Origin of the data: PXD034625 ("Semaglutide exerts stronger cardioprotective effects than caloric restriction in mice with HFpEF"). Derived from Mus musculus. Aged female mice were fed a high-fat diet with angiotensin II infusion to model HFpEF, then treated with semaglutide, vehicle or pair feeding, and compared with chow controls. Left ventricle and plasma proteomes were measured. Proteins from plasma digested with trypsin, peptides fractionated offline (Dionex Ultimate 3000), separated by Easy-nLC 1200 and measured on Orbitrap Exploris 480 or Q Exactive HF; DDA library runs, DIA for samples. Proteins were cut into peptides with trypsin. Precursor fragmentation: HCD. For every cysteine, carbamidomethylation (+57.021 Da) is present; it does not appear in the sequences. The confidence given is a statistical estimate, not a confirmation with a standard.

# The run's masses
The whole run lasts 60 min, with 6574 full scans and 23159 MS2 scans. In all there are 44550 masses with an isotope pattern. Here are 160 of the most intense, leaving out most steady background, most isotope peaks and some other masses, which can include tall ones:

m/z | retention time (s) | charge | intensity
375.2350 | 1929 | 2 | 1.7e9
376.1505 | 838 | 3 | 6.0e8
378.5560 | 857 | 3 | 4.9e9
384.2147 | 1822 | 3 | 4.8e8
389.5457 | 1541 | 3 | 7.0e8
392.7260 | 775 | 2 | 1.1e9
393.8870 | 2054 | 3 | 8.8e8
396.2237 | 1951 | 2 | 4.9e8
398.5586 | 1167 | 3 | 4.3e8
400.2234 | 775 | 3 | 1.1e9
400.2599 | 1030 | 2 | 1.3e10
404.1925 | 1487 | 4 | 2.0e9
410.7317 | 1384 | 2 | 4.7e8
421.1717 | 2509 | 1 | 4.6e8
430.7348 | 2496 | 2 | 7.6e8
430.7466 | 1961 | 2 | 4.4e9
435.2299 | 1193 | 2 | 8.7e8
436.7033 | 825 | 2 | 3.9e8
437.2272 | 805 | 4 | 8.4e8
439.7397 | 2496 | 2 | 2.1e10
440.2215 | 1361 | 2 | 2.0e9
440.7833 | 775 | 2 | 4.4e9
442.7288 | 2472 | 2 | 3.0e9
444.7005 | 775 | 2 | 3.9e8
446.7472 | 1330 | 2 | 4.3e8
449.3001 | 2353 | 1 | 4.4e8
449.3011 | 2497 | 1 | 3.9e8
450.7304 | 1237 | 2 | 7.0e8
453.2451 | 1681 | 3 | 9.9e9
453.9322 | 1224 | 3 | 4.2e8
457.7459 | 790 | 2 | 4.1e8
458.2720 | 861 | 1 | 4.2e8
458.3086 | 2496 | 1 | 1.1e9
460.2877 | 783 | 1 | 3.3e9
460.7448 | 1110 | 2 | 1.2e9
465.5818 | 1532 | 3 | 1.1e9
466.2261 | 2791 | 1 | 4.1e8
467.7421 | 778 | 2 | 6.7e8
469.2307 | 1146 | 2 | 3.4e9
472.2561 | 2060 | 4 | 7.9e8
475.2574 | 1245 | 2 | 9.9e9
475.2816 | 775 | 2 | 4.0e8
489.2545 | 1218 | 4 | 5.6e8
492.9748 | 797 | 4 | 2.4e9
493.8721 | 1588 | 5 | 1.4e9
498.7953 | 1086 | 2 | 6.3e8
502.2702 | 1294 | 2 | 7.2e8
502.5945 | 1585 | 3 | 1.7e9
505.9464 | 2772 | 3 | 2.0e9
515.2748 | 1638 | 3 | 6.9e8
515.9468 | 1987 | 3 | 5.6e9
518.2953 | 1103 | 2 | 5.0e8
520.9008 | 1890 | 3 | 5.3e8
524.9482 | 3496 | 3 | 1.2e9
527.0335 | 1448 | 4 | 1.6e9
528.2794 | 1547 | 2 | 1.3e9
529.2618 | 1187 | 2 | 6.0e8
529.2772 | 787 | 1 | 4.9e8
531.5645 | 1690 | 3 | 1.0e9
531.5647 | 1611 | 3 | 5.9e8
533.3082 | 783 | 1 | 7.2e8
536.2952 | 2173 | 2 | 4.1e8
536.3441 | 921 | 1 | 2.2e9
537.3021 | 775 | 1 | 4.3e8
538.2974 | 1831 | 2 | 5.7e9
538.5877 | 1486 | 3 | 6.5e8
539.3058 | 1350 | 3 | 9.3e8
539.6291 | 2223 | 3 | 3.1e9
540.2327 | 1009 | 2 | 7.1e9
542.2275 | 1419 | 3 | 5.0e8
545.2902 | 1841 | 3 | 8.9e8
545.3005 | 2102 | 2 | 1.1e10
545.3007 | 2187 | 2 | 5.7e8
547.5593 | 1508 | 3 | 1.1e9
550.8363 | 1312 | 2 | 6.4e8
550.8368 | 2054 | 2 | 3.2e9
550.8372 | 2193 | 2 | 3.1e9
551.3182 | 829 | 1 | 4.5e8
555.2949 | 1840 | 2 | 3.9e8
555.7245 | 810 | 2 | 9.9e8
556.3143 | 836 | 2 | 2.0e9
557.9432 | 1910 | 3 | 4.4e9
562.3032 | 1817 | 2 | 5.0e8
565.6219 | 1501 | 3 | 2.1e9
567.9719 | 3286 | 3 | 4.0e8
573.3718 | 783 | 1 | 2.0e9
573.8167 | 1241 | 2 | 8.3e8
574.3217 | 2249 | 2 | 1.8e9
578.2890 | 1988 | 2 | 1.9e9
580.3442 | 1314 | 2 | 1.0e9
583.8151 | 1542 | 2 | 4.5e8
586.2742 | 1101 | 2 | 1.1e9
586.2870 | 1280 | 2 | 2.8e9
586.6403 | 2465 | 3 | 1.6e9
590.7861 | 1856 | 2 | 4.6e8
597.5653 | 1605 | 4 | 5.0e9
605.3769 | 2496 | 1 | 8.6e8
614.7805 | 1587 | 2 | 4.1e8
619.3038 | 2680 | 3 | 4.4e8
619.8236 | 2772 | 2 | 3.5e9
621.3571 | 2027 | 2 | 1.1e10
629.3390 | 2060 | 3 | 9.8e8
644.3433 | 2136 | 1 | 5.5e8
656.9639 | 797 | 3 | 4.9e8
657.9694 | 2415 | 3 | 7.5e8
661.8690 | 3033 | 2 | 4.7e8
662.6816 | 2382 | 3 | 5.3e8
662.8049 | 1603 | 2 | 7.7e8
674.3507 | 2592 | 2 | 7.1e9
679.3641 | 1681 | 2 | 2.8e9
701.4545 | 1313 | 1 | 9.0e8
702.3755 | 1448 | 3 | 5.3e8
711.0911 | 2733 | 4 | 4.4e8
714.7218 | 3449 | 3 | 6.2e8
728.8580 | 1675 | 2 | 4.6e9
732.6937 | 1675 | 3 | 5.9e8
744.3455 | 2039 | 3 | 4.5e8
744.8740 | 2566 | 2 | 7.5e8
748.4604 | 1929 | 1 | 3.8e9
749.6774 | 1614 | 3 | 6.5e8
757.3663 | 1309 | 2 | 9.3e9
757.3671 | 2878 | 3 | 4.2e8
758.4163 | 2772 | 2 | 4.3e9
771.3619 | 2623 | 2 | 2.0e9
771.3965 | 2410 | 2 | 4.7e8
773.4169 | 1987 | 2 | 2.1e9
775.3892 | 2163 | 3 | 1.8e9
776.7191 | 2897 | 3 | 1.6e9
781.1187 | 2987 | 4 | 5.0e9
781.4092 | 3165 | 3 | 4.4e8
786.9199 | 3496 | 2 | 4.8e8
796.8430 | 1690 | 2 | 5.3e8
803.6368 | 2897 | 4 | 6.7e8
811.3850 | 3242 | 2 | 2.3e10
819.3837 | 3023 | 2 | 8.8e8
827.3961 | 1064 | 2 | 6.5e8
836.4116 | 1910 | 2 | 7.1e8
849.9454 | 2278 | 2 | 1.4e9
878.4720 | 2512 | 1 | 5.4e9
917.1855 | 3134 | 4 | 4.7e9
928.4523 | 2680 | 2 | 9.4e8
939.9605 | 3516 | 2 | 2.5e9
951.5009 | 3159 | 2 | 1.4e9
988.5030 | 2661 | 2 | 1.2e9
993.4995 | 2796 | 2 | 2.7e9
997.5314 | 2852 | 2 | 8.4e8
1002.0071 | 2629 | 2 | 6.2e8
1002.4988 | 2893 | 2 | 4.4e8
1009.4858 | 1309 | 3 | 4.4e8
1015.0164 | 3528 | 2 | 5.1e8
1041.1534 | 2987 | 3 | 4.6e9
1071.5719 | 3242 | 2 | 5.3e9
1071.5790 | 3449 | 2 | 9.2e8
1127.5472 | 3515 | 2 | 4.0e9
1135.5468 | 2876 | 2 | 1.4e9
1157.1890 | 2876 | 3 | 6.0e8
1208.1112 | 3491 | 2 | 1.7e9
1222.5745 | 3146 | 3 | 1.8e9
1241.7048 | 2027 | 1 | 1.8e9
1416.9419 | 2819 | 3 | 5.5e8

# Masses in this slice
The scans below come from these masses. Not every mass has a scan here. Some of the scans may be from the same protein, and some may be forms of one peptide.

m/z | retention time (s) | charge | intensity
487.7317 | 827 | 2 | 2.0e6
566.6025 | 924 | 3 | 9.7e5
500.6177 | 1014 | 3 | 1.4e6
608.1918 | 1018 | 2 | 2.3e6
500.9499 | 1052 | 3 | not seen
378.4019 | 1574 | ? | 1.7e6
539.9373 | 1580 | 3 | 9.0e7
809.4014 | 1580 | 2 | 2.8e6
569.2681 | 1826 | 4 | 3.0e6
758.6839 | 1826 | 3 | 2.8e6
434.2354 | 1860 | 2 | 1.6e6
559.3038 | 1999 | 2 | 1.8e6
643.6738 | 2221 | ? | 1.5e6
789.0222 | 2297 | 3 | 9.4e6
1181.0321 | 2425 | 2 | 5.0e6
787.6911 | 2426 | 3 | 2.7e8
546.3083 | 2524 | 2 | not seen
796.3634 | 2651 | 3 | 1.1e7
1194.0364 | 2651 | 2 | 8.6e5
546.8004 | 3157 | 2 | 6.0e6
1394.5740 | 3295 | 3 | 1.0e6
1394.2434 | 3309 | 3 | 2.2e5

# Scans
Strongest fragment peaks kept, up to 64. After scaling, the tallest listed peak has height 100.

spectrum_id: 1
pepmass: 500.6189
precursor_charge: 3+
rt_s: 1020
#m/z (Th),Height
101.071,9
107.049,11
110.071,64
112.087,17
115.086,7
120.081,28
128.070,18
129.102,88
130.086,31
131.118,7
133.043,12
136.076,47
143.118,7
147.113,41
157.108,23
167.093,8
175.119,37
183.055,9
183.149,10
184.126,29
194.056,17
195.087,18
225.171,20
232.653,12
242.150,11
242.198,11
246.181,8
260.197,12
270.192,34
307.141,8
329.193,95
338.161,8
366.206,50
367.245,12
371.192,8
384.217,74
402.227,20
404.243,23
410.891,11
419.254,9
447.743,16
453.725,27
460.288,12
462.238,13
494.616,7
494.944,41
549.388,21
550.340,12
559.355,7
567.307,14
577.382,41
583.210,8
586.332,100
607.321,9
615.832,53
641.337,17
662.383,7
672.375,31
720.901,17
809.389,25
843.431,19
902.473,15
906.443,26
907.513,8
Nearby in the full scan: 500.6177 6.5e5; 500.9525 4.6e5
Top candidate: RLPPLPPREDGPR (confidence 0.99)
Peak annotations:
- y1, 175.119
- y3, 329.193
- y8++, 462.238
- y10++, 567.307
- y11++, 615.832
- y11+++, 410.891
- y12++, 672.375
- b2, 270.192
- b3, 367.245
- b3++, 184.126
- b4++, 232.653
- b5, 577.382
- b10++, 586.332
- y1-H2O, 157.108
- y7-NH3, 809.389
- y8-NH3, 906.443
- y8-NH3++, 453.725
- y11-NH3++, 607.321
- a2, 242.198
- a5, 549.388
- p-H2O+++, 494.616
- p-NH3+++, 494.944
- immonium R-NH3, 112.087

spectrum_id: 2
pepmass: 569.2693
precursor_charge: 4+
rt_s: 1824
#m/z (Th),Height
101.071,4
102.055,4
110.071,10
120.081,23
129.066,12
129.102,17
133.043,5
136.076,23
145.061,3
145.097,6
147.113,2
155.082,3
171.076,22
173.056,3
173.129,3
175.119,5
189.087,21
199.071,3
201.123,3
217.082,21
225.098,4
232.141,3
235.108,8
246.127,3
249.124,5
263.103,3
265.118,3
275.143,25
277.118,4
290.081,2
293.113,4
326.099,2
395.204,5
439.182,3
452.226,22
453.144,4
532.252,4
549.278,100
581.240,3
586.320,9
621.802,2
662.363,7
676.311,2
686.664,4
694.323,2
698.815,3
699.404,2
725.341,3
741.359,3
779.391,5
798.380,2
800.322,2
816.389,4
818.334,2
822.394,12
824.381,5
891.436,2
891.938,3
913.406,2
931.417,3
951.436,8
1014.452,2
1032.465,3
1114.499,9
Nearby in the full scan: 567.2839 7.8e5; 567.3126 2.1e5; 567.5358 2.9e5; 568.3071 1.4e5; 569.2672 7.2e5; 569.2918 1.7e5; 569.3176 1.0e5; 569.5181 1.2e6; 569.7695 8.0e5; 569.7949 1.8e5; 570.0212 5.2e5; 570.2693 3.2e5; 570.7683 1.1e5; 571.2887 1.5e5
Top candidate: TDFESHTTLKYECLPGYGR (confidence 0.98)
Peak annotations:
- y1, 175.119
- y2, 232.141
- y3, 395.204
- y4, 452.226
- y5, 549.278
- y5++, 275.143
- y6, 662.363
- y7, 822.394
- y8, 951.436
- y9, 1114.499
- y10++, 621.802
- y13++, 779.391
- y15++, 891.436
- y17+++, 686.664
- b2, 217.082
- b7, 818.334
- b9, 1032.465
- y5-NH3, 532.252
- b2-H2O, 199.071
- b7-H2O, 800.322
- b9-H2O, 1014.452
- b16-H2O++, 931.417
- a2, 189.087
- int. PG, 155.082
- int. SH, 225.098
- int. DF-CO, 235.108
- int. FE-CO, 249.124
- int. DF, 263.103
- int. YE-CO, 265.118
- int. FE, 277.118
- int. EC, 290.081
- int. YE, 293.113
- int. YEC, 453.144
- int. KYEC, 581.240
- immonium E, 102.055
- immonium H, 110.071
- immonium F, 120.081
- immonium C(cam), 133.043
- immonium Y, 136.076
- y15++ iso1, 891.938

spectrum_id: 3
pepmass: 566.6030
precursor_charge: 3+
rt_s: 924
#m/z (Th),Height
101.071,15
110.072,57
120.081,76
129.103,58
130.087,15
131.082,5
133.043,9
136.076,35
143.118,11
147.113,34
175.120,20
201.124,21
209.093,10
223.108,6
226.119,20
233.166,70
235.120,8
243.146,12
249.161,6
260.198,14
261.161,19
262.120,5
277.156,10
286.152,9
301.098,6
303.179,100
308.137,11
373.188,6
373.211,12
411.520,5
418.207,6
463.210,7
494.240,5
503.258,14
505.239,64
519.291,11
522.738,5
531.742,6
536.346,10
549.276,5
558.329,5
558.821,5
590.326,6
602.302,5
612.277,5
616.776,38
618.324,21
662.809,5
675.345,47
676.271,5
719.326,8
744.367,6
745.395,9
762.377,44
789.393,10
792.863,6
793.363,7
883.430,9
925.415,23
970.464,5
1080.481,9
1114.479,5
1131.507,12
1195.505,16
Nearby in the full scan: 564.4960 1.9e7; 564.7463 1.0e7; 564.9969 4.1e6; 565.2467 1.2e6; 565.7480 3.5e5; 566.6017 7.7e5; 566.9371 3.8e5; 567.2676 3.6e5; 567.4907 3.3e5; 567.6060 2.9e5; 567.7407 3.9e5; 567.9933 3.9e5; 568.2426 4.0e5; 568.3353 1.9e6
Top candidate: LFNKN(+0.98)GNM(+15.99)SGISDQR (confidence 0.85); or LFNKNGN(+0.98)M(+15.99)SGISDQR (confidence 0.10)
Peak annotations (first sequence):
- y1, 175.120
- y2, 303.179
- y3, 418.207
- y4, 505.239
- y7, 762.377
- y11, 1195.505
- y13++, 719.326
- y14++, 792.863
- b2, 261.161
- b5, 618.324
- b6, 675.345
- b7, 789.393
- b10, 1080.481
- y2-NH3, 286.152
- y7-H2O, 744.367
- y11-CH4SO, 1131.507
- b10-H2O++, 531.742
- a2, 233.166
- int. IS, 201.124
- int. NK, 243.146
- int. FN, 262.120
- immonium Q, 101.071
- immonium F, 120.081
- y14++ iso1, 793.363

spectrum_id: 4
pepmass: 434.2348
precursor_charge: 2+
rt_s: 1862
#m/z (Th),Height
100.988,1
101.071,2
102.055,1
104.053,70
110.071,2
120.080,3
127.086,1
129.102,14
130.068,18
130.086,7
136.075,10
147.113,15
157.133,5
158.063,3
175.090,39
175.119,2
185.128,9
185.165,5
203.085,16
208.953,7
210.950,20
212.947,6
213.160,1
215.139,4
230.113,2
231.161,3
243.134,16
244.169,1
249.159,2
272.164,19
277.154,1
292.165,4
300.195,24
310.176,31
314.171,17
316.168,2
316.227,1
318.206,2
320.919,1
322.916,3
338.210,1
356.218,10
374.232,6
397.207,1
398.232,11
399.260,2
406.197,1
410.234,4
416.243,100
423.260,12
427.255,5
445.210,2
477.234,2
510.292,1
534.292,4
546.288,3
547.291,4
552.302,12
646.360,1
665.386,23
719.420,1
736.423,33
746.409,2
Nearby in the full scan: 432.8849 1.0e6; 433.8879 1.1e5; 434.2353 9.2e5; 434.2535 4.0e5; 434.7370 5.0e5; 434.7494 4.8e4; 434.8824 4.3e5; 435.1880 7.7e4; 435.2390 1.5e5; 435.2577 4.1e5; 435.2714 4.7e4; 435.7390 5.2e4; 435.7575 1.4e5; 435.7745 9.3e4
Top candidate: MALEIYK (confidence 0.99)
Peak annotations:
- y1, 147.113
- y2, 310.176
- y3, 423.260
- y4, 552.302
- y5, 665.386
- y6, 736.423
- b2, 203.085
- b3, 316.168
- b4, 445.210
- y1-H2O, 129.102
- y1-NH3, 130.086
- y2-H2O, 292.165
- y4-H2O, 534.292
- a2, 175.090
- int. AL-CO, 157.133
- int. AL, 185.128
- int. LE-CO, 215.139
- int. LE, 243.134
- int. IY-CO, 249.159
- int. IY, 277.154
- int. ALE, 314.171
- int. LEI, 356.218
- int. EIY, 406.197
- int. ALEI, 427.255
- immonium E, 102.055
- immonium M, 104.053
- immonium Y, 136.075

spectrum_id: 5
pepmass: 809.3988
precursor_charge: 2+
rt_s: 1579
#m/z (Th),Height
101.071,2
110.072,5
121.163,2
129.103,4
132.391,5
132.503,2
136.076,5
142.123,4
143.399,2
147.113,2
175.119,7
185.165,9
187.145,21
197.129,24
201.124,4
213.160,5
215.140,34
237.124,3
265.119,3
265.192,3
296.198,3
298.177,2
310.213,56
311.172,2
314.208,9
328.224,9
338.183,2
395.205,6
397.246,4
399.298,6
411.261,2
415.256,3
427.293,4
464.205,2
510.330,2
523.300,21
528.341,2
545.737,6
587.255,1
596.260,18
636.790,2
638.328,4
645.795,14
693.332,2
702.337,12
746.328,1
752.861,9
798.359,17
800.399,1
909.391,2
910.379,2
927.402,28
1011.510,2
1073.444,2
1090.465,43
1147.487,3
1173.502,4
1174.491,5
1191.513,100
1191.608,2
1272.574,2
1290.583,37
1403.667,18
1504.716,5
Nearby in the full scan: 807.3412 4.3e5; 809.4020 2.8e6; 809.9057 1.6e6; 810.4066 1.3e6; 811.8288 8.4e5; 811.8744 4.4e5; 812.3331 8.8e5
Top candidate: ITLVTYECDKGYR (confidence 0.99)
Peak annotations:
- y1, 175.119
- y2, 338.183
- y3, 395.205
- y4, 523.300
- y5, 638.328
- y6, 798.359
- y7, 927.402
- y7++, 464.205
- y8, 1090.465
- y8++, 545.737
- y9, 1191.513
- y9++, 596.260
- y10, 1290.583
- y10++, 645.795
- y11, 1403.667
- y11++, 702.337
- y12, 1504.716
- y12++, 752.861
- b2, 215.140
- b3, 328.224
- b4, 427.293
- b5, 528.341
- y7-H2O, 909.391
- y7-NH3, 910.379
- y8-NH3, 1073.444
- y9-H2O, 1173.502
- y9-NH3, 1174.491
- y9-H2O++, 587.255
- y10-H2O, 1272.574
- y10-H2O++, 636.790
- y11-H2O++, 693.332
- b2-H2O, 197.129
- b3-H2O, 310.213
- b5-H2O, 510.330
- a2, 187.145
- a4, 399.298
- p-H2O++, 800.399
- int. LV-CO, 185.165
- int. VT, 201.124
- int. LV, 213.160
- int. TY-CO, 237.124
- int. TY, 265.119
- int. TLV-H2O, 296.198
- int. TLV, 314.208
- int. TLVT, 415.256
- immonium Y, 136.076

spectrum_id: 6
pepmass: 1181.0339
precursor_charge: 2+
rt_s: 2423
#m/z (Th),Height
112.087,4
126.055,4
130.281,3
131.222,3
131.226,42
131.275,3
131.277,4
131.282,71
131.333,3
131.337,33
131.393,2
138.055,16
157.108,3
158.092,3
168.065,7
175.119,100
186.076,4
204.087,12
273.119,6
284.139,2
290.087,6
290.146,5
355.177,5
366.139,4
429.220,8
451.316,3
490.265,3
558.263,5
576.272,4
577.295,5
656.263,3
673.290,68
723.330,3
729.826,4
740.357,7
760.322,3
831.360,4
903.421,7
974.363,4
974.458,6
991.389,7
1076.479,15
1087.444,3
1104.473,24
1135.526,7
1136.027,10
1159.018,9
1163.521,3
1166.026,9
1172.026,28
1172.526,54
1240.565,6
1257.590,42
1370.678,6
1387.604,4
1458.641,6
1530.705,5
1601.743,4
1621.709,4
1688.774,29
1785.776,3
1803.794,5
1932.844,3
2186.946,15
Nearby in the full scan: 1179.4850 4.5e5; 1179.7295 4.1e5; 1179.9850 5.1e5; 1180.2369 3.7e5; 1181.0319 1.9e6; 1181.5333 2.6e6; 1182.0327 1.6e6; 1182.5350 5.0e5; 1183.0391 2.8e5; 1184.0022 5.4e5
Top candidate: SGAGREDSACIPWAYYSTVDR (confidence 0.99)
Peak annotations:
- y1, 175.119
- y2, 290.146
- y4, 490.265
- y5, 577.295
- y6, 740.357
- y7, 903.421
- y8, 974.458
- y10, 1257.590
- y11, 1370.678
- y12, 1530.705
- y13, 1601.743
- y14, 1688.774
- y15, 1803.794
- y16, 1932.844
- b4, 273.119
- b5, 429.220
- b6, 558.263
- b7, 673.290
- b8, 760.322
- b9, 831.360
- b10, 991.389
- b11, 1104.473
- b13, 1387.604
- b14, 1458.641
- b14++, 729.826
- b15, 1621.709
- b20, 2186.946
- y1-H2O, 157.108
- y1-NH3, 158.092
- y6-NH3, 723.330
- y10-NH3, 1240.565
- y15-H2O, 1785.776
- b7-NH3, 656.263
- b10-NH3, 974.363
- b11-NH3, 1087.444
- a11, 1076.479
- p-H2O++, 1172.026
- p-NH3++, 1172.526
- int. PW, 284.139
- int. PWA, 355.177
- immonium R-NH3, 112.087

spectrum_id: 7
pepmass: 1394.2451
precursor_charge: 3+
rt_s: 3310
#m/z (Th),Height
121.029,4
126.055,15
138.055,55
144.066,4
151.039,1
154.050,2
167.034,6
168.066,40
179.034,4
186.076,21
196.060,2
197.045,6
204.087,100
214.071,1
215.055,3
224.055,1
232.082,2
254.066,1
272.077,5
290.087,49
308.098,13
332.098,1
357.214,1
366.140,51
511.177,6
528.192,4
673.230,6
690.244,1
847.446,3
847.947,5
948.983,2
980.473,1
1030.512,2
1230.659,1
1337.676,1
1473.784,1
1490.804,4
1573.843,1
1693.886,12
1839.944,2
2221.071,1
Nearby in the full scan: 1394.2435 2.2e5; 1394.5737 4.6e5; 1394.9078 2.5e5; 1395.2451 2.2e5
Top candidate: not identified

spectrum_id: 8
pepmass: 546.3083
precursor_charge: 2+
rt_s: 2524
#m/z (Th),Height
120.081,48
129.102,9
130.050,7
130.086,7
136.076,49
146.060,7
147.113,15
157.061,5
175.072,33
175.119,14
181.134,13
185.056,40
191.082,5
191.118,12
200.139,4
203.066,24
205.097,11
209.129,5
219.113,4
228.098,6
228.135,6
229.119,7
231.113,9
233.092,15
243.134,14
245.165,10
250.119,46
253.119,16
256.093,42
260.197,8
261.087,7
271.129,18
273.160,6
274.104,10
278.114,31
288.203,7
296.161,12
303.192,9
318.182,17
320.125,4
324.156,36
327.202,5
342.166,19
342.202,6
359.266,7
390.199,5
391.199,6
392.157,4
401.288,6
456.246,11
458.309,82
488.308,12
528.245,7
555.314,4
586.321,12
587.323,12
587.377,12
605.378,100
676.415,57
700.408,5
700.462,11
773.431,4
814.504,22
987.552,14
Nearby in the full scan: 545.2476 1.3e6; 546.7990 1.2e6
Top candidate: NYNLVEVLK (confidence 0.99)
Peak annotations:
- y1, 147.113
- y2, 260.197
- y3, 359.266
- y4, 488.308
- y5, 587.377
- y6, 700.462
- y7, 814.504
- b2, 278.114
- b3, 392.157
- y1-H2O, 129.102
- y1-NH3, 130.086
- b2-NH3, 261.087
- a2, 250.119
- int. NLV, 327.202
- int. LVE, 342.202
- int. NLVE, 456.246
- immonium Y, 136.076
Probably co-isolated: YNILPVADGK (2+), giving y4 390.199, b3 391.199, y6 586.321, b6 700.408

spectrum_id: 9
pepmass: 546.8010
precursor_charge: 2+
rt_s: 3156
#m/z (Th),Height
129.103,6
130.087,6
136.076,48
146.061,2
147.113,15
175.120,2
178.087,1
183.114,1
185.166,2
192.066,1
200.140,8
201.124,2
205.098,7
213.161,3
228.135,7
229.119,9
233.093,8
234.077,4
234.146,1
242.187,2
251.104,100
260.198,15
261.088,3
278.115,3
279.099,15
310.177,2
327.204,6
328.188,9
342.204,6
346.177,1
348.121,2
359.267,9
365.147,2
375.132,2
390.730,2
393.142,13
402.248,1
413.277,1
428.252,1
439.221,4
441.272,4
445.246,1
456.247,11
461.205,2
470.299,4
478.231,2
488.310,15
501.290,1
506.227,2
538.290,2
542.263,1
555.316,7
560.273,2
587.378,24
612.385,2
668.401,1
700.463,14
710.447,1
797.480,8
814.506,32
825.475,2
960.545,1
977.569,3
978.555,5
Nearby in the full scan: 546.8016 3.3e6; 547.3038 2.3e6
Against scan 8, this peptide measures about 0.99 Da heavier. Recurring here: scan 8's y1, y2, y3, y4, y5, y6 and y7. Shifted by that mass: that scan's b2 to 279.099, b3 to 393.142.
Top candidate: N(+0.98)YNLVEVLK (confidence 0.99)
Peak annotations:
- y1, 147.113
- y2, 260.198
- y3, 359.267
- y4, 488.310
- y5, 587.378
- y6, 700.463
- y7, 814.506
- y8, 977.569
- b2, 279.099
- b3, 393.142
- b4, 506.227
- y1-H2O, 129.103
- y1-NH3, 130.087
- y2-H2O, 242.187
- y4-H2O, 470.299
- y7-NH3, 797.480
- y8-NH3, 960.545
- b2-H2O, 261.088
- b3-H2O, 375.132
- a2, 251.104
- a3, 365.147
- a4, 478.231
- p-NH3++, 538.290
- int. LV-CO, 185.166
- int. NL-CO, 200.140
- int. VE-CO, 201.124
- int. LV, 213.161
- int. NL, 228.135
- int. VE, 229.119
- int. YN, 278.115
- int. VEV-H2O, 310.177
- int. NLV, 327.204
- int. VEV, 328.188
- int. LVE, 342.204
- int. LVEV, 441.272
- int. NLVE, 456.247
- immonium Y, 136.076

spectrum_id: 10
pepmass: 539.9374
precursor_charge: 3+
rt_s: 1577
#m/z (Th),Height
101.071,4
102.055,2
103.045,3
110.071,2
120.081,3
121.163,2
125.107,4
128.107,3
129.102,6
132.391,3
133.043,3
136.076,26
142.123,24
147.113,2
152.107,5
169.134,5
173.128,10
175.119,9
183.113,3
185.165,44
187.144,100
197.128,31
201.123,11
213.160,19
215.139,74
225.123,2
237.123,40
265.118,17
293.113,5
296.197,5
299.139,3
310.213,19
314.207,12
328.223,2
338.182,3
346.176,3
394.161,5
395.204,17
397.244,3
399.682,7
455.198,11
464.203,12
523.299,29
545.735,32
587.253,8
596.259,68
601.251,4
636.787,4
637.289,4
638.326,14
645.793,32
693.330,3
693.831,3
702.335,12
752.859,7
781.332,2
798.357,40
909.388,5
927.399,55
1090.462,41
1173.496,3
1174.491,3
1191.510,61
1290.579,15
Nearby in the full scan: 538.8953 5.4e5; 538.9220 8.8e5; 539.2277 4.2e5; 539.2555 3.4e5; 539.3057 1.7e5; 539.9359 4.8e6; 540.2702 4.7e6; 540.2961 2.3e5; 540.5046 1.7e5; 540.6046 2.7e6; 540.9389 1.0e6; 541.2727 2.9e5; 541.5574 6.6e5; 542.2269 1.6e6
Same neutral mass as scan 5, in a different charge state and at about the same time. The peaks in common include that scan's y8, y8++, y9, y9++, y10, y10++, y11++ and y12++.
Top candidate: ITLVTYECDKGYR (confidence 0.99)
Peak annotations:
- y1, 175.119
- y2, 338.182
- y3, 395.204
- y4, 523.299
- y5, 638.326
- y6, 798.357
- y6++, 399.682
- y7, 927.399
- y7++, 464.203
- y8, 1090.462
- y8++, 545.735
- y9, 1191.510
- y9++, 596.259
- y10, 1290.579
- y10++, 645.793
- y11++, 702.335
- y12++, 752.859
- b2, 215.139
- b3, 328.223
- y6-NH3, 781.332
- y7-H2O, 909.388
- y7-H2O++, 455.198
- y9-H2O, 1173.496
- y9-NH3, 1174.491
- y9-H2O++, 587.253
- y10-H2O++, 636.787
- y11-H2O++, 693.330
- b2-H2O, 197.128
- b3-H2O, 310.213
- a2, 187.144
- int. VT-CO, 173.128
- int. VT-H2O, 183.113
- int. LV-CO, 185.165
- int. VT, 201.123
- int. LV, 213.160
- int. TY-CO, 237.123
- int. TY, 265.118
- int. YE, 293.113
- int. TLV-H2O, 296.197
- int. TLV, 314.207
- int. TYE, 394.161
- immonium E, 102.055
- immonium C(cam), 133.043
- immonium Y, 136.076
- y10-H2O++ iso1, 637.289
- y11-H2O++ iso1, 693.831

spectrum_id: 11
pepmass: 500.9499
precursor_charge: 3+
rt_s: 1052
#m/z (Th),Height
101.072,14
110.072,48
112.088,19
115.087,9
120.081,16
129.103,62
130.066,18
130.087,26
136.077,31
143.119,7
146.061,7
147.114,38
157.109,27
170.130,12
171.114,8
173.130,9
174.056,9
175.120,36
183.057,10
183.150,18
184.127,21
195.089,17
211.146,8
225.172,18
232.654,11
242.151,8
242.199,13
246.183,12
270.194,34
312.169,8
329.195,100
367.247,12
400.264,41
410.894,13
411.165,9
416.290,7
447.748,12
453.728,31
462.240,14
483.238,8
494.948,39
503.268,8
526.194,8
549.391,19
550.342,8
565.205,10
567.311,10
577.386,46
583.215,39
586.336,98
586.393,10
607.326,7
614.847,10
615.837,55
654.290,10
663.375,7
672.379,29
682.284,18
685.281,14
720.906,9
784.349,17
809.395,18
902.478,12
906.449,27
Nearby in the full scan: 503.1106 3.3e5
Top candidate: RLPPLPPREDGPR with an M+1 precursor (confidence 0.90)
Peak annotations:
- y1, 175.120
- y3, 329.195
- y8++, 462.240
- y10++, 567.311
- y11++, 615.837
- y11+++, 410.894
- y12++, 672.379
- b2, 270.194
- b3, 367.247
- b3++, 184.127
- b4++, 232.654
- b5, 577.386
- b10++, 586.336
- b11++, 614.847
- b12++, 663.375
- y1-H2O, 157.109
- y3-NH3, 312.169
- y7-NH3, 809.395
- y8-NH3, 906.449
- y8-NH3++, 453.728
- y11-NH3++, 607.326
- a2, 242.199
- a5, 549.391
- p-NH3+++, 494.948
- int. LP-CO, 183.150
- int. LP, 211.146
- immonium R-NH3, 112.088

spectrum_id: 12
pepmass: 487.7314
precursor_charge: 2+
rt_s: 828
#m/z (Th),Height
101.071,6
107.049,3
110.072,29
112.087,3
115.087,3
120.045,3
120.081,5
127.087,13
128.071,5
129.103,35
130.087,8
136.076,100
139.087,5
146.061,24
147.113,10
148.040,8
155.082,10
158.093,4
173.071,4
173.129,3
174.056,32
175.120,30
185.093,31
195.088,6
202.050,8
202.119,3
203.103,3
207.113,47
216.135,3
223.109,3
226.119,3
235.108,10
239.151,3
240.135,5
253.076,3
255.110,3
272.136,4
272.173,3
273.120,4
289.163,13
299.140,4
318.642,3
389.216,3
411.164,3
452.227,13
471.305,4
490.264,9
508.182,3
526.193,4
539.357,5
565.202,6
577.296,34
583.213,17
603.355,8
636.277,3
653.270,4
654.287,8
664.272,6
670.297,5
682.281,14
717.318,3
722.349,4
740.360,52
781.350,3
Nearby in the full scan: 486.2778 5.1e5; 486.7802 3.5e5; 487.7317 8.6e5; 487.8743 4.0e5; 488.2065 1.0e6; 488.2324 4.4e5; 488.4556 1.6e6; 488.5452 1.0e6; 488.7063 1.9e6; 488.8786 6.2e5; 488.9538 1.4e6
Against scan 6, the neutral mass is about 1386.60 Da lighter. Shared peaks include that scan's y1, y4, y5 and y6. Moved by the same mass: that scan's b15 to 235.108 (b2 here).
Top candidate: AYYSTVDR (confidence 0.99)
Peak annotations:
- y1, 175.120
- y3, 389.216
- y4, 490.264
- y5, 577.296
- y6, 740.360
- b2, 235.108
- y1-NH3, 158.093
- y2-H2O, 272.136
- y2-NH3, 273.120
- y6-H2O, 722.349
- a2, 207.113
- immonium R-NH3, 112.087
- immonium Y, 136.076

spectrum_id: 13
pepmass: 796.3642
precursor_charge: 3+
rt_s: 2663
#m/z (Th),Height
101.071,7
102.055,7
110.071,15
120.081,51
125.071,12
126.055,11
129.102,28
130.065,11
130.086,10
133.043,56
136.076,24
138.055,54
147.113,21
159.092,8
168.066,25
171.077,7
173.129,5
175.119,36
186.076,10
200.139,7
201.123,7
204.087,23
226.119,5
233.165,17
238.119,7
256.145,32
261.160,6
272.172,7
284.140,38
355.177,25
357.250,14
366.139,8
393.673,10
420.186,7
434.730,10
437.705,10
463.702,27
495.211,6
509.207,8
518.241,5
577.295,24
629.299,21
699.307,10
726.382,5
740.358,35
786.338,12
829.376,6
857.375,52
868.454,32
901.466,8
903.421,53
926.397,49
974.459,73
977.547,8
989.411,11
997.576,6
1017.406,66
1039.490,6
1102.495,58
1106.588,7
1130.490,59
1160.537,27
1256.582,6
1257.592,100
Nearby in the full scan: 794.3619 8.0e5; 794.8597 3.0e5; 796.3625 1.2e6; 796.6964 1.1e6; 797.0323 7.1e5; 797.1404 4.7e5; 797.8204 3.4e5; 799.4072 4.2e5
Compared with scan 6, the neutral mass is about 26.02 Da heavier. Recurring here: that scan's y1, y5, y6, y7, y8 and y10. Moved by the same mass: that scan's b7 to 699.307, b8 to 786.338, b9 to 857.375, b10 to 1017.406, b11 to 1130.490.
Top candidate: (+26.02)-SGAGREDSACIPWAYYSTVDR (confidence 0.65)
Peak annotations:
- y1, 175.119
- y5, 577.295
- y6, 740.358
- y7, 903.421
- y8, 974.459
- y9, 1160.537
- y10, 1257.592
- y10++, 629.299
- b2, 171.077
- b7, 699.307
- b8, 786.338
- b8++, 393.673
- b9, 857.375
- b10, 1017.406
- b10++, 509.207
- b11, 1130.490
- b9-H2O++, 420.186
- a9, 829.376
- a10, 989.411
- a11, 1102.495
- int. TV-CO, 173.129
- int. TV, 201.123
- int. PW-CO, 256.145
- int. PW, 284.140
- int. PWA, 355.177
- int. PWAY, 518.241
- immonium E, 102.055
- immonium C(cam), 133.043
- immonium Y, 136.076
- immonium W, 159.092

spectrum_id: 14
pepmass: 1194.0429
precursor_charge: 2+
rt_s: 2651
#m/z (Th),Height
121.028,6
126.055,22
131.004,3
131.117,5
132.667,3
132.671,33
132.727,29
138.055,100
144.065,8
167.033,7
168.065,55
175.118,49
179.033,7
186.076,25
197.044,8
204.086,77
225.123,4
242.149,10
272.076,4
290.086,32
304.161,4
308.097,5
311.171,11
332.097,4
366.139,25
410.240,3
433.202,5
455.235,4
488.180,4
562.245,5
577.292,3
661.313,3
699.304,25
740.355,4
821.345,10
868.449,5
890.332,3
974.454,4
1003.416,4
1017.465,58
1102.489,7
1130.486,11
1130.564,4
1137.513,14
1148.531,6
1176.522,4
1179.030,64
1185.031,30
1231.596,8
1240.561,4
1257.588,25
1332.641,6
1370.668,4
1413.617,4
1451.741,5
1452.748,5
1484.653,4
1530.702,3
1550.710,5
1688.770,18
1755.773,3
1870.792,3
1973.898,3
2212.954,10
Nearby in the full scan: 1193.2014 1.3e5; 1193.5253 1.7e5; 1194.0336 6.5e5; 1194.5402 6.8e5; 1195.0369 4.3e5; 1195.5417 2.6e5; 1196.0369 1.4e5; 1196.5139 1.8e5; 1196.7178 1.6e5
Relative to scan 6, this peptide measures about 26.02 Da heavier. Recurring here: scan 6's y1, y5, y6, y8, y10, y11, y12 and y14. Moved by the same mass: scan 6's b5 to 455.235, b7 to 699.304, b11 to 1130.486, b13 to 1413.617, b14 to 1484.653.
Top candidate: (+26.02)-SGAGREDSACIPWAYYSTVDR (confidence 0.85)
Peak annotations:
- y1, 175.118
- y5, 577.292
- y6, 740.355
- y8, 974.454
- y10, 1257.588
- y11, 1370.668
- y12, 1530.702
- y14, 1688.770
- y20++, 1137.513
- b5, 455.235
- b7, 699.304
- b11, 1130.486
- b13, 1413.617
- b14, 1484.653
- b20, 2212.954
- y10-NH3, 1240.561
- a11, 1102.489
- p-H2O++, 1185.031

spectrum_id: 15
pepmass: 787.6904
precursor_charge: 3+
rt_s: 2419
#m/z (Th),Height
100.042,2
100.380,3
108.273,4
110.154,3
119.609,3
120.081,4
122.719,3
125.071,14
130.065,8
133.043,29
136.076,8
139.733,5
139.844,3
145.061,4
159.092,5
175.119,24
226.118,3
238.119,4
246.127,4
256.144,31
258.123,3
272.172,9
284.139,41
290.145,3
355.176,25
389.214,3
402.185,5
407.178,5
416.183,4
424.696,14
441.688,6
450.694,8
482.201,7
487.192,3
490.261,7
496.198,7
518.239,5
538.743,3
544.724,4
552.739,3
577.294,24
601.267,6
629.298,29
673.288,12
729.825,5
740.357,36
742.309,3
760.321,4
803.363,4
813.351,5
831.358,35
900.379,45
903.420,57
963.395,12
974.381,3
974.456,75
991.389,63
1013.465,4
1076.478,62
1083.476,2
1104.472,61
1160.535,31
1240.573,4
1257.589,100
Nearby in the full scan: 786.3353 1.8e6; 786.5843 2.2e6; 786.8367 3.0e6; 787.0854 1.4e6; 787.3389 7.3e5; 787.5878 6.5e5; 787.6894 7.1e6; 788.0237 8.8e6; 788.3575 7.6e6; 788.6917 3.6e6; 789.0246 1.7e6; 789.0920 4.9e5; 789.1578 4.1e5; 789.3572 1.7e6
The same neutral mass as scan 6, at another charge and at about the same time. Recurring here: scan 6's y1, y2, y4, y5, y6, y7, y8 and y10.
Top candidate: SGAGREDSACIPWAYYSTVDR (confidence 0.99)
Peak annotations:
- y1, 175.119
- y2, 290.145
- y3, 389.214
- y4, 490.261
- y5, 577.294
- y6, 740.357
- y7, 903.420
- y8, 974.456
- y9, 1160.535
- y10, 1257.589
- y10++, 629.298
- b2, 145.061
- b7, 673.288
- b8, 760.321
- b9, 831.358
- b9++, 416.183
- b10, 991.389
- b10++, 496.198
- b11, 1104.472
- b11++, 552.739
- b12++, 601.267
- b14++, 729.825
- b8-H2O, 742.309
- b9-H2O, 813.351
- b9-H2O++, 407.178
- b10-H2O++, 487.192
- a9, 803.363
- a10, 963.395
- a11, 1076.478
- int. PW-CO, 256.144
- int. WA, 258.123
- int. PW, 284.139
- int. PWA, 355.176
- int. PWAY, 518.239
- immonium C(cam), 133.043
- immonium Y, 136.076
- immonium W, 159.092

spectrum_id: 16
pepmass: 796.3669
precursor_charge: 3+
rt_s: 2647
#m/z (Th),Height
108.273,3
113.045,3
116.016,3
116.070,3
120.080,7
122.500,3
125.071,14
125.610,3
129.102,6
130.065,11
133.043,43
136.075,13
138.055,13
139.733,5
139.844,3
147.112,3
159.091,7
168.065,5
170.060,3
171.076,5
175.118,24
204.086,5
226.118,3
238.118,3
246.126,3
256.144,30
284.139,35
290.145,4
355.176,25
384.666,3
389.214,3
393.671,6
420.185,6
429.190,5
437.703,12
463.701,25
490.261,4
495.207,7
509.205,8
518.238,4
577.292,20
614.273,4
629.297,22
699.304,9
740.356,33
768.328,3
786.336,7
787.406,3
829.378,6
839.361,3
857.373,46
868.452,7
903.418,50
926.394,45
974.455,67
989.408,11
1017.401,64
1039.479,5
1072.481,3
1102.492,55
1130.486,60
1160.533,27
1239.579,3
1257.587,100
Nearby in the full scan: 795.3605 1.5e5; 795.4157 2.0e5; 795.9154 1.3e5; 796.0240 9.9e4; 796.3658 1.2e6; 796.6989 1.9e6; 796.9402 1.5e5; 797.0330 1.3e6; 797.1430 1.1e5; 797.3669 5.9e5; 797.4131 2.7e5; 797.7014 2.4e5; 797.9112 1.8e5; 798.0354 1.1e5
The same neutral mass as scan 14, at another charge and at about the same time. Shared peaks include scan 14's b7, b11, y1, y5, y6, y8 and y10.
Top candidate: (+26.02)-SGAGREDSACIPWAYYSTVDR (confidence 0.85)
Peak annotations:
- y1, 175.118
- y2, 290.145
- y3, 389.214
- y4, 490.261
- y5, 577.292
- y6, 740.356
- y7, 903.418
- y8, 974.455
- y9, 1160.533
- y10, 1257.587
- y10++, 629.297
- b2, 171.076
- b7, 699.304
- b8, 786.336
- b8++, 393.671
- b9, 857.373
- b9++, 429.190
- b10, 1017.401
- b10++, 509.205
- b11, 1130.486
- b12++, 614.273
- y10-H2O, 1239.579
- b8-H2O, 768.328
- b8-H2O++, 384.666
- b9-H2O, 839.361
- b9-H2O++, 420.185
- a9, 829.378
- a10, 989.408
- a11, 1102.492
- int. PW-CO, 256.144
- int. PW, 284.139
- int. PWA, 355.176
- int. PWAY, 518.238
- immonium C(cam), 133.043
- immonium Y, 136.075
- immonium W, 159.091

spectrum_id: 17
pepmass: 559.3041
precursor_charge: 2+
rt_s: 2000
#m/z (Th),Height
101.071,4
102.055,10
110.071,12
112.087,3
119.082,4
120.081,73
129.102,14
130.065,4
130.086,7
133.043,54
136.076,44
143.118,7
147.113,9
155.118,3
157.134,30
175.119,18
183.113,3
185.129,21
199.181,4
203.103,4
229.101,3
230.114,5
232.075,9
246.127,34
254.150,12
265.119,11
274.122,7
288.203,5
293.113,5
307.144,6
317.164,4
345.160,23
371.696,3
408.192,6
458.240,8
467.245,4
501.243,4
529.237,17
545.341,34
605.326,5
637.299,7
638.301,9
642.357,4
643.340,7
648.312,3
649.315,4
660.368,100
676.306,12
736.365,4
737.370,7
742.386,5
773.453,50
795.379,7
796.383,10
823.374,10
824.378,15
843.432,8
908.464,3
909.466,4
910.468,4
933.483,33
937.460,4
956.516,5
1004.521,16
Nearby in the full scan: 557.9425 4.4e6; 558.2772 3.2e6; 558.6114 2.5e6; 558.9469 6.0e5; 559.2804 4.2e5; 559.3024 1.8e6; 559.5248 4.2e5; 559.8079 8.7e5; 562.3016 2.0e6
Top candidate: LACLN(+0.98)GTVLR (confidence 0.99)
Peak annotations:
- y1, 175.119
- y2, 288.203
- y5, 545.341
- y6, 660.368
- y7, 773.453
- y8, 933.483
- y8++, 467.245
- y9, 1004.521
- b2, 185.129
- b3, 345.160
- b4, 458.240
- y6-H2O, 642.357
- y6-NH3, 643.340
- a2, 157.134
- a3, 317.164
- int. AC, 232.075
- int. CL-CO, 246.127
- int. CL, 274.122
- immonium R-NH3, 112.087
- immonium C(cam), 133.043

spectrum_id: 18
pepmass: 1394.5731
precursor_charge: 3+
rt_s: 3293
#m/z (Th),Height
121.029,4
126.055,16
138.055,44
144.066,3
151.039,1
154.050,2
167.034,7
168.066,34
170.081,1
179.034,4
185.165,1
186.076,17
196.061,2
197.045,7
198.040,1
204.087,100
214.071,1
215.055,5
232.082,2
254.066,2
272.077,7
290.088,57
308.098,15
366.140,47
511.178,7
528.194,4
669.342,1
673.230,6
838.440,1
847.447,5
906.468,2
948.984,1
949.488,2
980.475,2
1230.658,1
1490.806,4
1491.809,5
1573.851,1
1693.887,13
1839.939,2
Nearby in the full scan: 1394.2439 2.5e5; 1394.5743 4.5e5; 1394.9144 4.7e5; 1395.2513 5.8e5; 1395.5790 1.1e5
Top candidate: unidentified

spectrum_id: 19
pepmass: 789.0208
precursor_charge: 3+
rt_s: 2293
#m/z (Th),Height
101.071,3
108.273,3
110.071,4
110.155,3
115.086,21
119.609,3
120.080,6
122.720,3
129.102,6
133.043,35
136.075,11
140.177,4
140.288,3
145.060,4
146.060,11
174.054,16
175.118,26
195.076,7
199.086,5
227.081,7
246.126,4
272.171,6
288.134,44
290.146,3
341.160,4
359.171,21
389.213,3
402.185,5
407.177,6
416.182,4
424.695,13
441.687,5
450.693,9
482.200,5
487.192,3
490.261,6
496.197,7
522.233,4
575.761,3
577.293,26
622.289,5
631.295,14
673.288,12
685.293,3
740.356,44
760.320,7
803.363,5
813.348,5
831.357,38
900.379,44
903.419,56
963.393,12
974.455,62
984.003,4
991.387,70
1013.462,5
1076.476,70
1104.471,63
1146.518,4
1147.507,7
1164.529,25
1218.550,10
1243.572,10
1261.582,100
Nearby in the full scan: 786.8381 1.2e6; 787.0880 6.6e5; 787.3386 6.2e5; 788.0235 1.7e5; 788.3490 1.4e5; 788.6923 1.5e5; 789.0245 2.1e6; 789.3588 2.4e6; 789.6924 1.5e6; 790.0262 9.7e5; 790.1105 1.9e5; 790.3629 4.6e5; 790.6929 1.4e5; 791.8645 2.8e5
Relative to scan 6, the neutral mass is about 3.99 Da heavier. Recurring here: scan 6's b11, y1, y2, y4, y5, y6, y7 and y8. Shifted by that mass: scan 6's y10 to 1261.582.
Top candidate: SGAGREDSACIPW(+3.99)AYYSTVDR (confidence 0.90)
Peak annotations:
- y1, 175.118
- y2, 290.146
- y3, 389.213
- y4, 490.261
- y5, 577.293
- y6, 740.356
- y7, 903.419
- y8, 974.455
- y9, 1164.529
- y10, 1261.582
- y10++, 631.295
- y13++, 803.363
- b2, 145.060
- b7, 673.288
- b8, 760.320
- b9, 831.357
- b9++, 416.182
- b10, 991.387
- b10++, 496.197
- b11, 1104.471
- b15++, 813.348
- y9-H2O, 1146.518
- y9-NH3, 1147.507
- y10-H2O, 1243.572
- y10-H2O++, 622.289
- b9-H2O++, 407.177
- b10-H2O++, 487.192
- a10, 963.393
- a11, 1076.476
- int. PW(+3.99), 288.134
- int. PW(+3.99)A, 359.171
- int. PW(+3.99)AY, 522.233
- int. PW(+3.99)AYY, 685.293
- immonium C(cam), 133.043
- immonium Y, 136.075

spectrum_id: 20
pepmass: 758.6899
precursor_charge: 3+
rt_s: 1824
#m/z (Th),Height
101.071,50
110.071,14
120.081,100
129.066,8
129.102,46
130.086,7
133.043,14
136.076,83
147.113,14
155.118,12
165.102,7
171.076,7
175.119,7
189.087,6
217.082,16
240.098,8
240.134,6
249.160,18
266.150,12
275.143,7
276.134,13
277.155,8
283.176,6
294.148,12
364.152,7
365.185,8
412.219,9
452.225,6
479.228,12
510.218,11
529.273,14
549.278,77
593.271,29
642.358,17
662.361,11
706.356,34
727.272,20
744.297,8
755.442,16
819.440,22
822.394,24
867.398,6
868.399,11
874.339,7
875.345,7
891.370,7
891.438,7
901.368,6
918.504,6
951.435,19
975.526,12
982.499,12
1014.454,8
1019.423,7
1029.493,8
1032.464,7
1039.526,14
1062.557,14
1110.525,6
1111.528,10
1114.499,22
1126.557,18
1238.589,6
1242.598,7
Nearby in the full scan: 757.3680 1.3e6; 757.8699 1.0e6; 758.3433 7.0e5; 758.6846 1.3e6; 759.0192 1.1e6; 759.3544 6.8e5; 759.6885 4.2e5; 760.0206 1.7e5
Same neutral mass as scan 2, at another charge and at about the same time. The peaks in common include scan 2's y4, y5, y5++, y6, y7, y8, y9 and y15++.
Top candidate: TDFESHTTLKYECLPGYGR (confidence 0.99)
Peak annotations:
- y1, 175.119
- y4, 452.225
- y5, 549.278
- y5++, 275.143
- y6, 662.361
- y7, 822.394
- y8, 951.435
- y9, 1114.499
- y10, 1242.598
- y15++, 891.438
- y17++, 1029.493
- b2, 217.082
- b3, 364.152
- b9, 1032.464
- b8-H2O, 901.368
- b9-H2O, 1014.454
- a2, 189.087
- immonium H, 110.071
- immonium F, 120.081
- immonium C(cam), 133.043
- immonium Y, 136.076

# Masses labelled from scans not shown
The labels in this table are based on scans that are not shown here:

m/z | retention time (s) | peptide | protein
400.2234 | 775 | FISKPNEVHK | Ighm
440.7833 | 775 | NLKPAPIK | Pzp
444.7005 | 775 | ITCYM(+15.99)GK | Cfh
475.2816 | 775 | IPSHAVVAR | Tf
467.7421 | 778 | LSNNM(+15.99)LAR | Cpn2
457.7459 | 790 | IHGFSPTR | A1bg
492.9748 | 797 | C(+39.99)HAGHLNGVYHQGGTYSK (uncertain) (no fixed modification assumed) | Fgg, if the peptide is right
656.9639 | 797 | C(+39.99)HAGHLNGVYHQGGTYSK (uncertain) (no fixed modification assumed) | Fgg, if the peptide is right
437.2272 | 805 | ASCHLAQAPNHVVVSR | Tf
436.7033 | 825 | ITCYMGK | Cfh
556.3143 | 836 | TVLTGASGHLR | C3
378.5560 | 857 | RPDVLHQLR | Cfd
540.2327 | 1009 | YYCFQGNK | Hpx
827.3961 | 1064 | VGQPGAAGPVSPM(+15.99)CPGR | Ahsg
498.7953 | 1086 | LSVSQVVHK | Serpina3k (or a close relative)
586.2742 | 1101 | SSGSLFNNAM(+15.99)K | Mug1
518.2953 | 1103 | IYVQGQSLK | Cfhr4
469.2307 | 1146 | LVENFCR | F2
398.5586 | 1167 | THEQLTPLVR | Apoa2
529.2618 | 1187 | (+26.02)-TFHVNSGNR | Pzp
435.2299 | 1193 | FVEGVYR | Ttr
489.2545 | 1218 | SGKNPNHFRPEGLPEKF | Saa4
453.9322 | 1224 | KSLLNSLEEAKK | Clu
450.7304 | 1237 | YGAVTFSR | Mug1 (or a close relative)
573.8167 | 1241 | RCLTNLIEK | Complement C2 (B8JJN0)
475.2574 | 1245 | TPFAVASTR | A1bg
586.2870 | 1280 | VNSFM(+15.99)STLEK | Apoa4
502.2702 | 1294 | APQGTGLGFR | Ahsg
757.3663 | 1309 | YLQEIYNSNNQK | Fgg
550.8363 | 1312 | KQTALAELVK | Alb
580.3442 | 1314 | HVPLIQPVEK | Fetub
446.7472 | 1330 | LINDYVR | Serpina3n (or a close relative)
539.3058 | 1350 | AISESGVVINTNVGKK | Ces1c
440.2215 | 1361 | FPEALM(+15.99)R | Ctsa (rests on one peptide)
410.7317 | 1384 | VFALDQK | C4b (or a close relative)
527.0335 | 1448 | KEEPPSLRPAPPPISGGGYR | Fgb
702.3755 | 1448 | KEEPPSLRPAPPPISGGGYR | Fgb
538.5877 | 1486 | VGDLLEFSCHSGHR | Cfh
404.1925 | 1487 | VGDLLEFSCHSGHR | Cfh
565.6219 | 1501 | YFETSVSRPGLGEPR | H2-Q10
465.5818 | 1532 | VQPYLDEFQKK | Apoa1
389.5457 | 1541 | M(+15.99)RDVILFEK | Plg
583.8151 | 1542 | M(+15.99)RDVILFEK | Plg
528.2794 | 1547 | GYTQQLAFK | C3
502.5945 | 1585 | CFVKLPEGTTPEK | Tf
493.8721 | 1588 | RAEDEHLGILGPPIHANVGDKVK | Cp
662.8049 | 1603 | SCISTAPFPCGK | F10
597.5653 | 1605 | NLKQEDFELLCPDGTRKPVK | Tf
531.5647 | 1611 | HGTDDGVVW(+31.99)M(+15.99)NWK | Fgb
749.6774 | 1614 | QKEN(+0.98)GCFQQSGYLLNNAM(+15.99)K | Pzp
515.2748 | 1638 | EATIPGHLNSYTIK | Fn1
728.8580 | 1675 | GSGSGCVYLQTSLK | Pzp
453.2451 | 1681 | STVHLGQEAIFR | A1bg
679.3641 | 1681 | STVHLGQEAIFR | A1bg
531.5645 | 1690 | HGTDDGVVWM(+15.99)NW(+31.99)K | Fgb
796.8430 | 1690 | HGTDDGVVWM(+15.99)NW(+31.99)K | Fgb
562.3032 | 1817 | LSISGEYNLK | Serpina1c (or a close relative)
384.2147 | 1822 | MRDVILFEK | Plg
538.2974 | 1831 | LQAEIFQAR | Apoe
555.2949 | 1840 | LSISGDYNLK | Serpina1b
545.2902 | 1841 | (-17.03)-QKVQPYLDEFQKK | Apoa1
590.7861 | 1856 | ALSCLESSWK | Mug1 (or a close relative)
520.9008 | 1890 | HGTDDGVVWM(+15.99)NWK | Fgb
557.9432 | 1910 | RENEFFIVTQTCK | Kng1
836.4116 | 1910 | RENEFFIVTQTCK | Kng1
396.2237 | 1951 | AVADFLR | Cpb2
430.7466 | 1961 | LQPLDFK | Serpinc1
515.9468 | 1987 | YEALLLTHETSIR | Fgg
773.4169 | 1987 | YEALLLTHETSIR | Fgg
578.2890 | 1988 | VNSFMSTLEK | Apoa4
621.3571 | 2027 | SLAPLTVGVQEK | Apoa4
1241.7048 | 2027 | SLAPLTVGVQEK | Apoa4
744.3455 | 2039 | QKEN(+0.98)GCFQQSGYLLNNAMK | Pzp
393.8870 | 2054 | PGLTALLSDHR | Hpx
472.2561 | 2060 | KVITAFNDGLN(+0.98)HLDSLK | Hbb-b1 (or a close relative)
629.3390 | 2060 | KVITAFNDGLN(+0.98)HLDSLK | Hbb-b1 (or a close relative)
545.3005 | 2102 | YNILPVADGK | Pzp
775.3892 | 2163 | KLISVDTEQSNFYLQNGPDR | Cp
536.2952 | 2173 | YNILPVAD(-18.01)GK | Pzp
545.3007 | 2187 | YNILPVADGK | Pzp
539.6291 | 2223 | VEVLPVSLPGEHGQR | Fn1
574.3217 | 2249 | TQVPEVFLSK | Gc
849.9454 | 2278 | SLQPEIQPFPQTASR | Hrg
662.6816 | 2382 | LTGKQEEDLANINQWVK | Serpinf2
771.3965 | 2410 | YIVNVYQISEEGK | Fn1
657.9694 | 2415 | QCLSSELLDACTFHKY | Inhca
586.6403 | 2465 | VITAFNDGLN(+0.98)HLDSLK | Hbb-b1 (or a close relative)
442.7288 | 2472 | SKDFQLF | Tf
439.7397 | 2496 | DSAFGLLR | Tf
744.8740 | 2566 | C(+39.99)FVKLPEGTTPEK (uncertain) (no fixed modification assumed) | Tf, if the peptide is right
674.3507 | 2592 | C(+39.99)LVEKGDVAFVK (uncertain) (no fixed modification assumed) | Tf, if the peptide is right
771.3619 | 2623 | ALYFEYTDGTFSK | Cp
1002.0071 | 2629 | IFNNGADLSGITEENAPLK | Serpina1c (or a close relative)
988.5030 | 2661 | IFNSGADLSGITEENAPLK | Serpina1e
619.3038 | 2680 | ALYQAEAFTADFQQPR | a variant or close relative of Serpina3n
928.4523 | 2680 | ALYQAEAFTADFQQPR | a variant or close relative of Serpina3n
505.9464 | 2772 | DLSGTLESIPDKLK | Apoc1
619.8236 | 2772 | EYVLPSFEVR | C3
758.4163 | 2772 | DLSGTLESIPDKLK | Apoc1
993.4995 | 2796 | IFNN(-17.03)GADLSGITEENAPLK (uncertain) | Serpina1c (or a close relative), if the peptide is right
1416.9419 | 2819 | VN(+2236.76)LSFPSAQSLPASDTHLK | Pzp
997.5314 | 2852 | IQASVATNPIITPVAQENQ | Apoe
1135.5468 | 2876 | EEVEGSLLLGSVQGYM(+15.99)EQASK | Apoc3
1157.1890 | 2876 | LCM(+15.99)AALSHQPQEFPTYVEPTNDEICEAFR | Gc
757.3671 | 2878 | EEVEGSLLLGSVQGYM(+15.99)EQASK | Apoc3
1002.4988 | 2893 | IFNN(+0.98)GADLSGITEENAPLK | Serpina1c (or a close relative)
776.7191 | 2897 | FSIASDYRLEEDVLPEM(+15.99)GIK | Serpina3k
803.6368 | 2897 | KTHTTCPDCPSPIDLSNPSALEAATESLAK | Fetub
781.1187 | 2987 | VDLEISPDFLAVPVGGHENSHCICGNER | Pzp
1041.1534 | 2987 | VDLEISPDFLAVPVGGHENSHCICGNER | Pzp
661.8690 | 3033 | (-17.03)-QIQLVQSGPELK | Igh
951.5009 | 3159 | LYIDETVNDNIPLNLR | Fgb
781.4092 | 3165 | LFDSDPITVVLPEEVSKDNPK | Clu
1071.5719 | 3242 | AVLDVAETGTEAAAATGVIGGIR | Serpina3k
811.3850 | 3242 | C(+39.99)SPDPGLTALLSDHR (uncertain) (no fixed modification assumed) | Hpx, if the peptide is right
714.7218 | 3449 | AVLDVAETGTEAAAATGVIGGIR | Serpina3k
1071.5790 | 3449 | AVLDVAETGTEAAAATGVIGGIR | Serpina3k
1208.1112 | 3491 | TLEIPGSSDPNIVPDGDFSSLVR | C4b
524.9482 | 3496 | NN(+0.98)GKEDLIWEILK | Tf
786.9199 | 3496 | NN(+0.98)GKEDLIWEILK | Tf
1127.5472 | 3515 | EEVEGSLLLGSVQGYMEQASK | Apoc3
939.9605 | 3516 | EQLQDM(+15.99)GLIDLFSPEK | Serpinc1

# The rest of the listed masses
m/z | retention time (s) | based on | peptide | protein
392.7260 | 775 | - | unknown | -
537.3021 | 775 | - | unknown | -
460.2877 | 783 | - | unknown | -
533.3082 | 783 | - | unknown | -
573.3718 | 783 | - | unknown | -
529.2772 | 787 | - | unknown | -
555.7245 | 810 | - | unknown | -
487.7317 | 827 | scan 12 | AYYSTVDR | Cp
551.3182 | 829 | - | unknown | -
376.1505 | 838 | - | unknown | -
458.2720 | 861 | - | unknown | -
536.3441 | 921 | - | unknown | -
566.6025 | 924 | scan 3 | LFNKN(+0.98)GNM(+15.99)SGISDQR (site uncertain) | Serpind1
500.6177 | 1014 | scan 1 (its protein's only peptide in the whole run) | RLPPLPPREDGPR | Creg1 (rests on one peptide)
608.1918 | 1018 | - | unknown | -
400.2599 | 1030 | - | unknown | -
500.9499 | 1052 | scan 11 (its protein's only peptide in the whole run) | RLPPLPPREDGPR with an M+1 precursor | Creg1 (rests on one peptide)
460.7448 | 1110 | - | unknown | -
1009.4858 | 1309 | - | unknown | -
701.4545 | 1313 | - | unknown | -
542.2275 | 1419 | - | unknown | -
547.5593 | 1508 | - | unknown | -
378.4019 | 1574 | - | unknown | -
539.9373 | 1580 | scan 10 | ITLVTYECDKGYR | C4bpa
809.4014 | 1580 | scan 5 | ITLVTYECDKGYR | C4bpa
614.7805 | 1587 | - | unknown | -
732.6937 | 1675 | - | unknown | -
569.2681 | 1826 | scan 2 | TDFESHTTLKYECLPGYGR | C4bpa
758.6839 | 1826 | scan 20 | TDFESHTTLKYECLPGYGR | C4bpa
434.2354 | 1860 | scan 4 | MALEIYK | C4bpa
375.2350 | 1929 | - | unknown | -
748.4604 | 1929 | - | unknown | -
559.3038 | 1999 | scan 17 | LACLN(+0.98)GTVLR | C4bpa
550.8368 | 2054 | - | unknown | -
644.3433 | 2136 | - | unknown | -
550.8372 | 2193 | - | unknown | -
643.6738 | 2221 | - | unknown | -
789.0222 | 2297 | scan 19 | SGAGREDSACIPW(+3.99)AYYSTVDR | Cp
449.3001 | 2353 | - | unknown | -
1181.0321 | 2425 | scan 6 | SGAGREDSACIPWAYYSTVDR | Cp
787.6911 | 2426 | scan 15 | SGAGREDSACIPWAYYSTVDR | Cp
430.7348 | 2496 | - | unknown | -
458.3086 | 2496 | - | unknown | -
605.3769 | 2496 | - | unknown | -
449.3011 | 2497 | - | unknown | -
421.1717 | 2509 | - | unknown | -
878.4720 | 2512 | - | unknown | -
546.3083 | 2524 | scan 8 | NYNLVEVLK | Serpind1
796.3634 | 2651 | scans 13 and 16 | (+26.02)-SGAGREDSACIPWAYYSTVDR | Cp
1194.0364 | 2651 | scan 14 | (+26.02)-SGAGREDSACIPWAYYSTVDR | Cp
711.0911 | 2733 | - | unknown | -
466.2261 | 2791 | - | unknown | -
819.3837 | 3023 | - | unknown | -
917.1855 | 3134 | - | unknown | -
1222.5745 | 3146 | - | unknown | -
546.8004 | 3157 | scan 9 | N(+0.98)YNLVEVLK | Serpind1
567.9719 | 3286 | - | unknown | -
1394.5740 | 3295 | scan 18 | unknown | -
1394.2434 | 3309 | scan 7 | unknown | -
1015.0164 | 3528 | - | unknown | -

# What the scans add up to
- Scans 2, 4, 5, 10, 17 and 20: 4 peptides of C4b-binding protein (C4bpa, P08607). These scans cover residues 76-94, 271-280, 322-334 and 442-448 of its 469 residues.
- Scans 3, 8 and 9: 2 peptides of Heparin cofactor 2 (Serpind1, P49182). These scans cover residues 381-389 and 396-410 of its 478 residues.
- Scans 6, 12, 14, 15, 16 and 19: 2 peptides of Ceruloplasmin (Cp, Q61147). These scans cover residues 860-880 of its 1061 residues. Scan 13 may belong here too.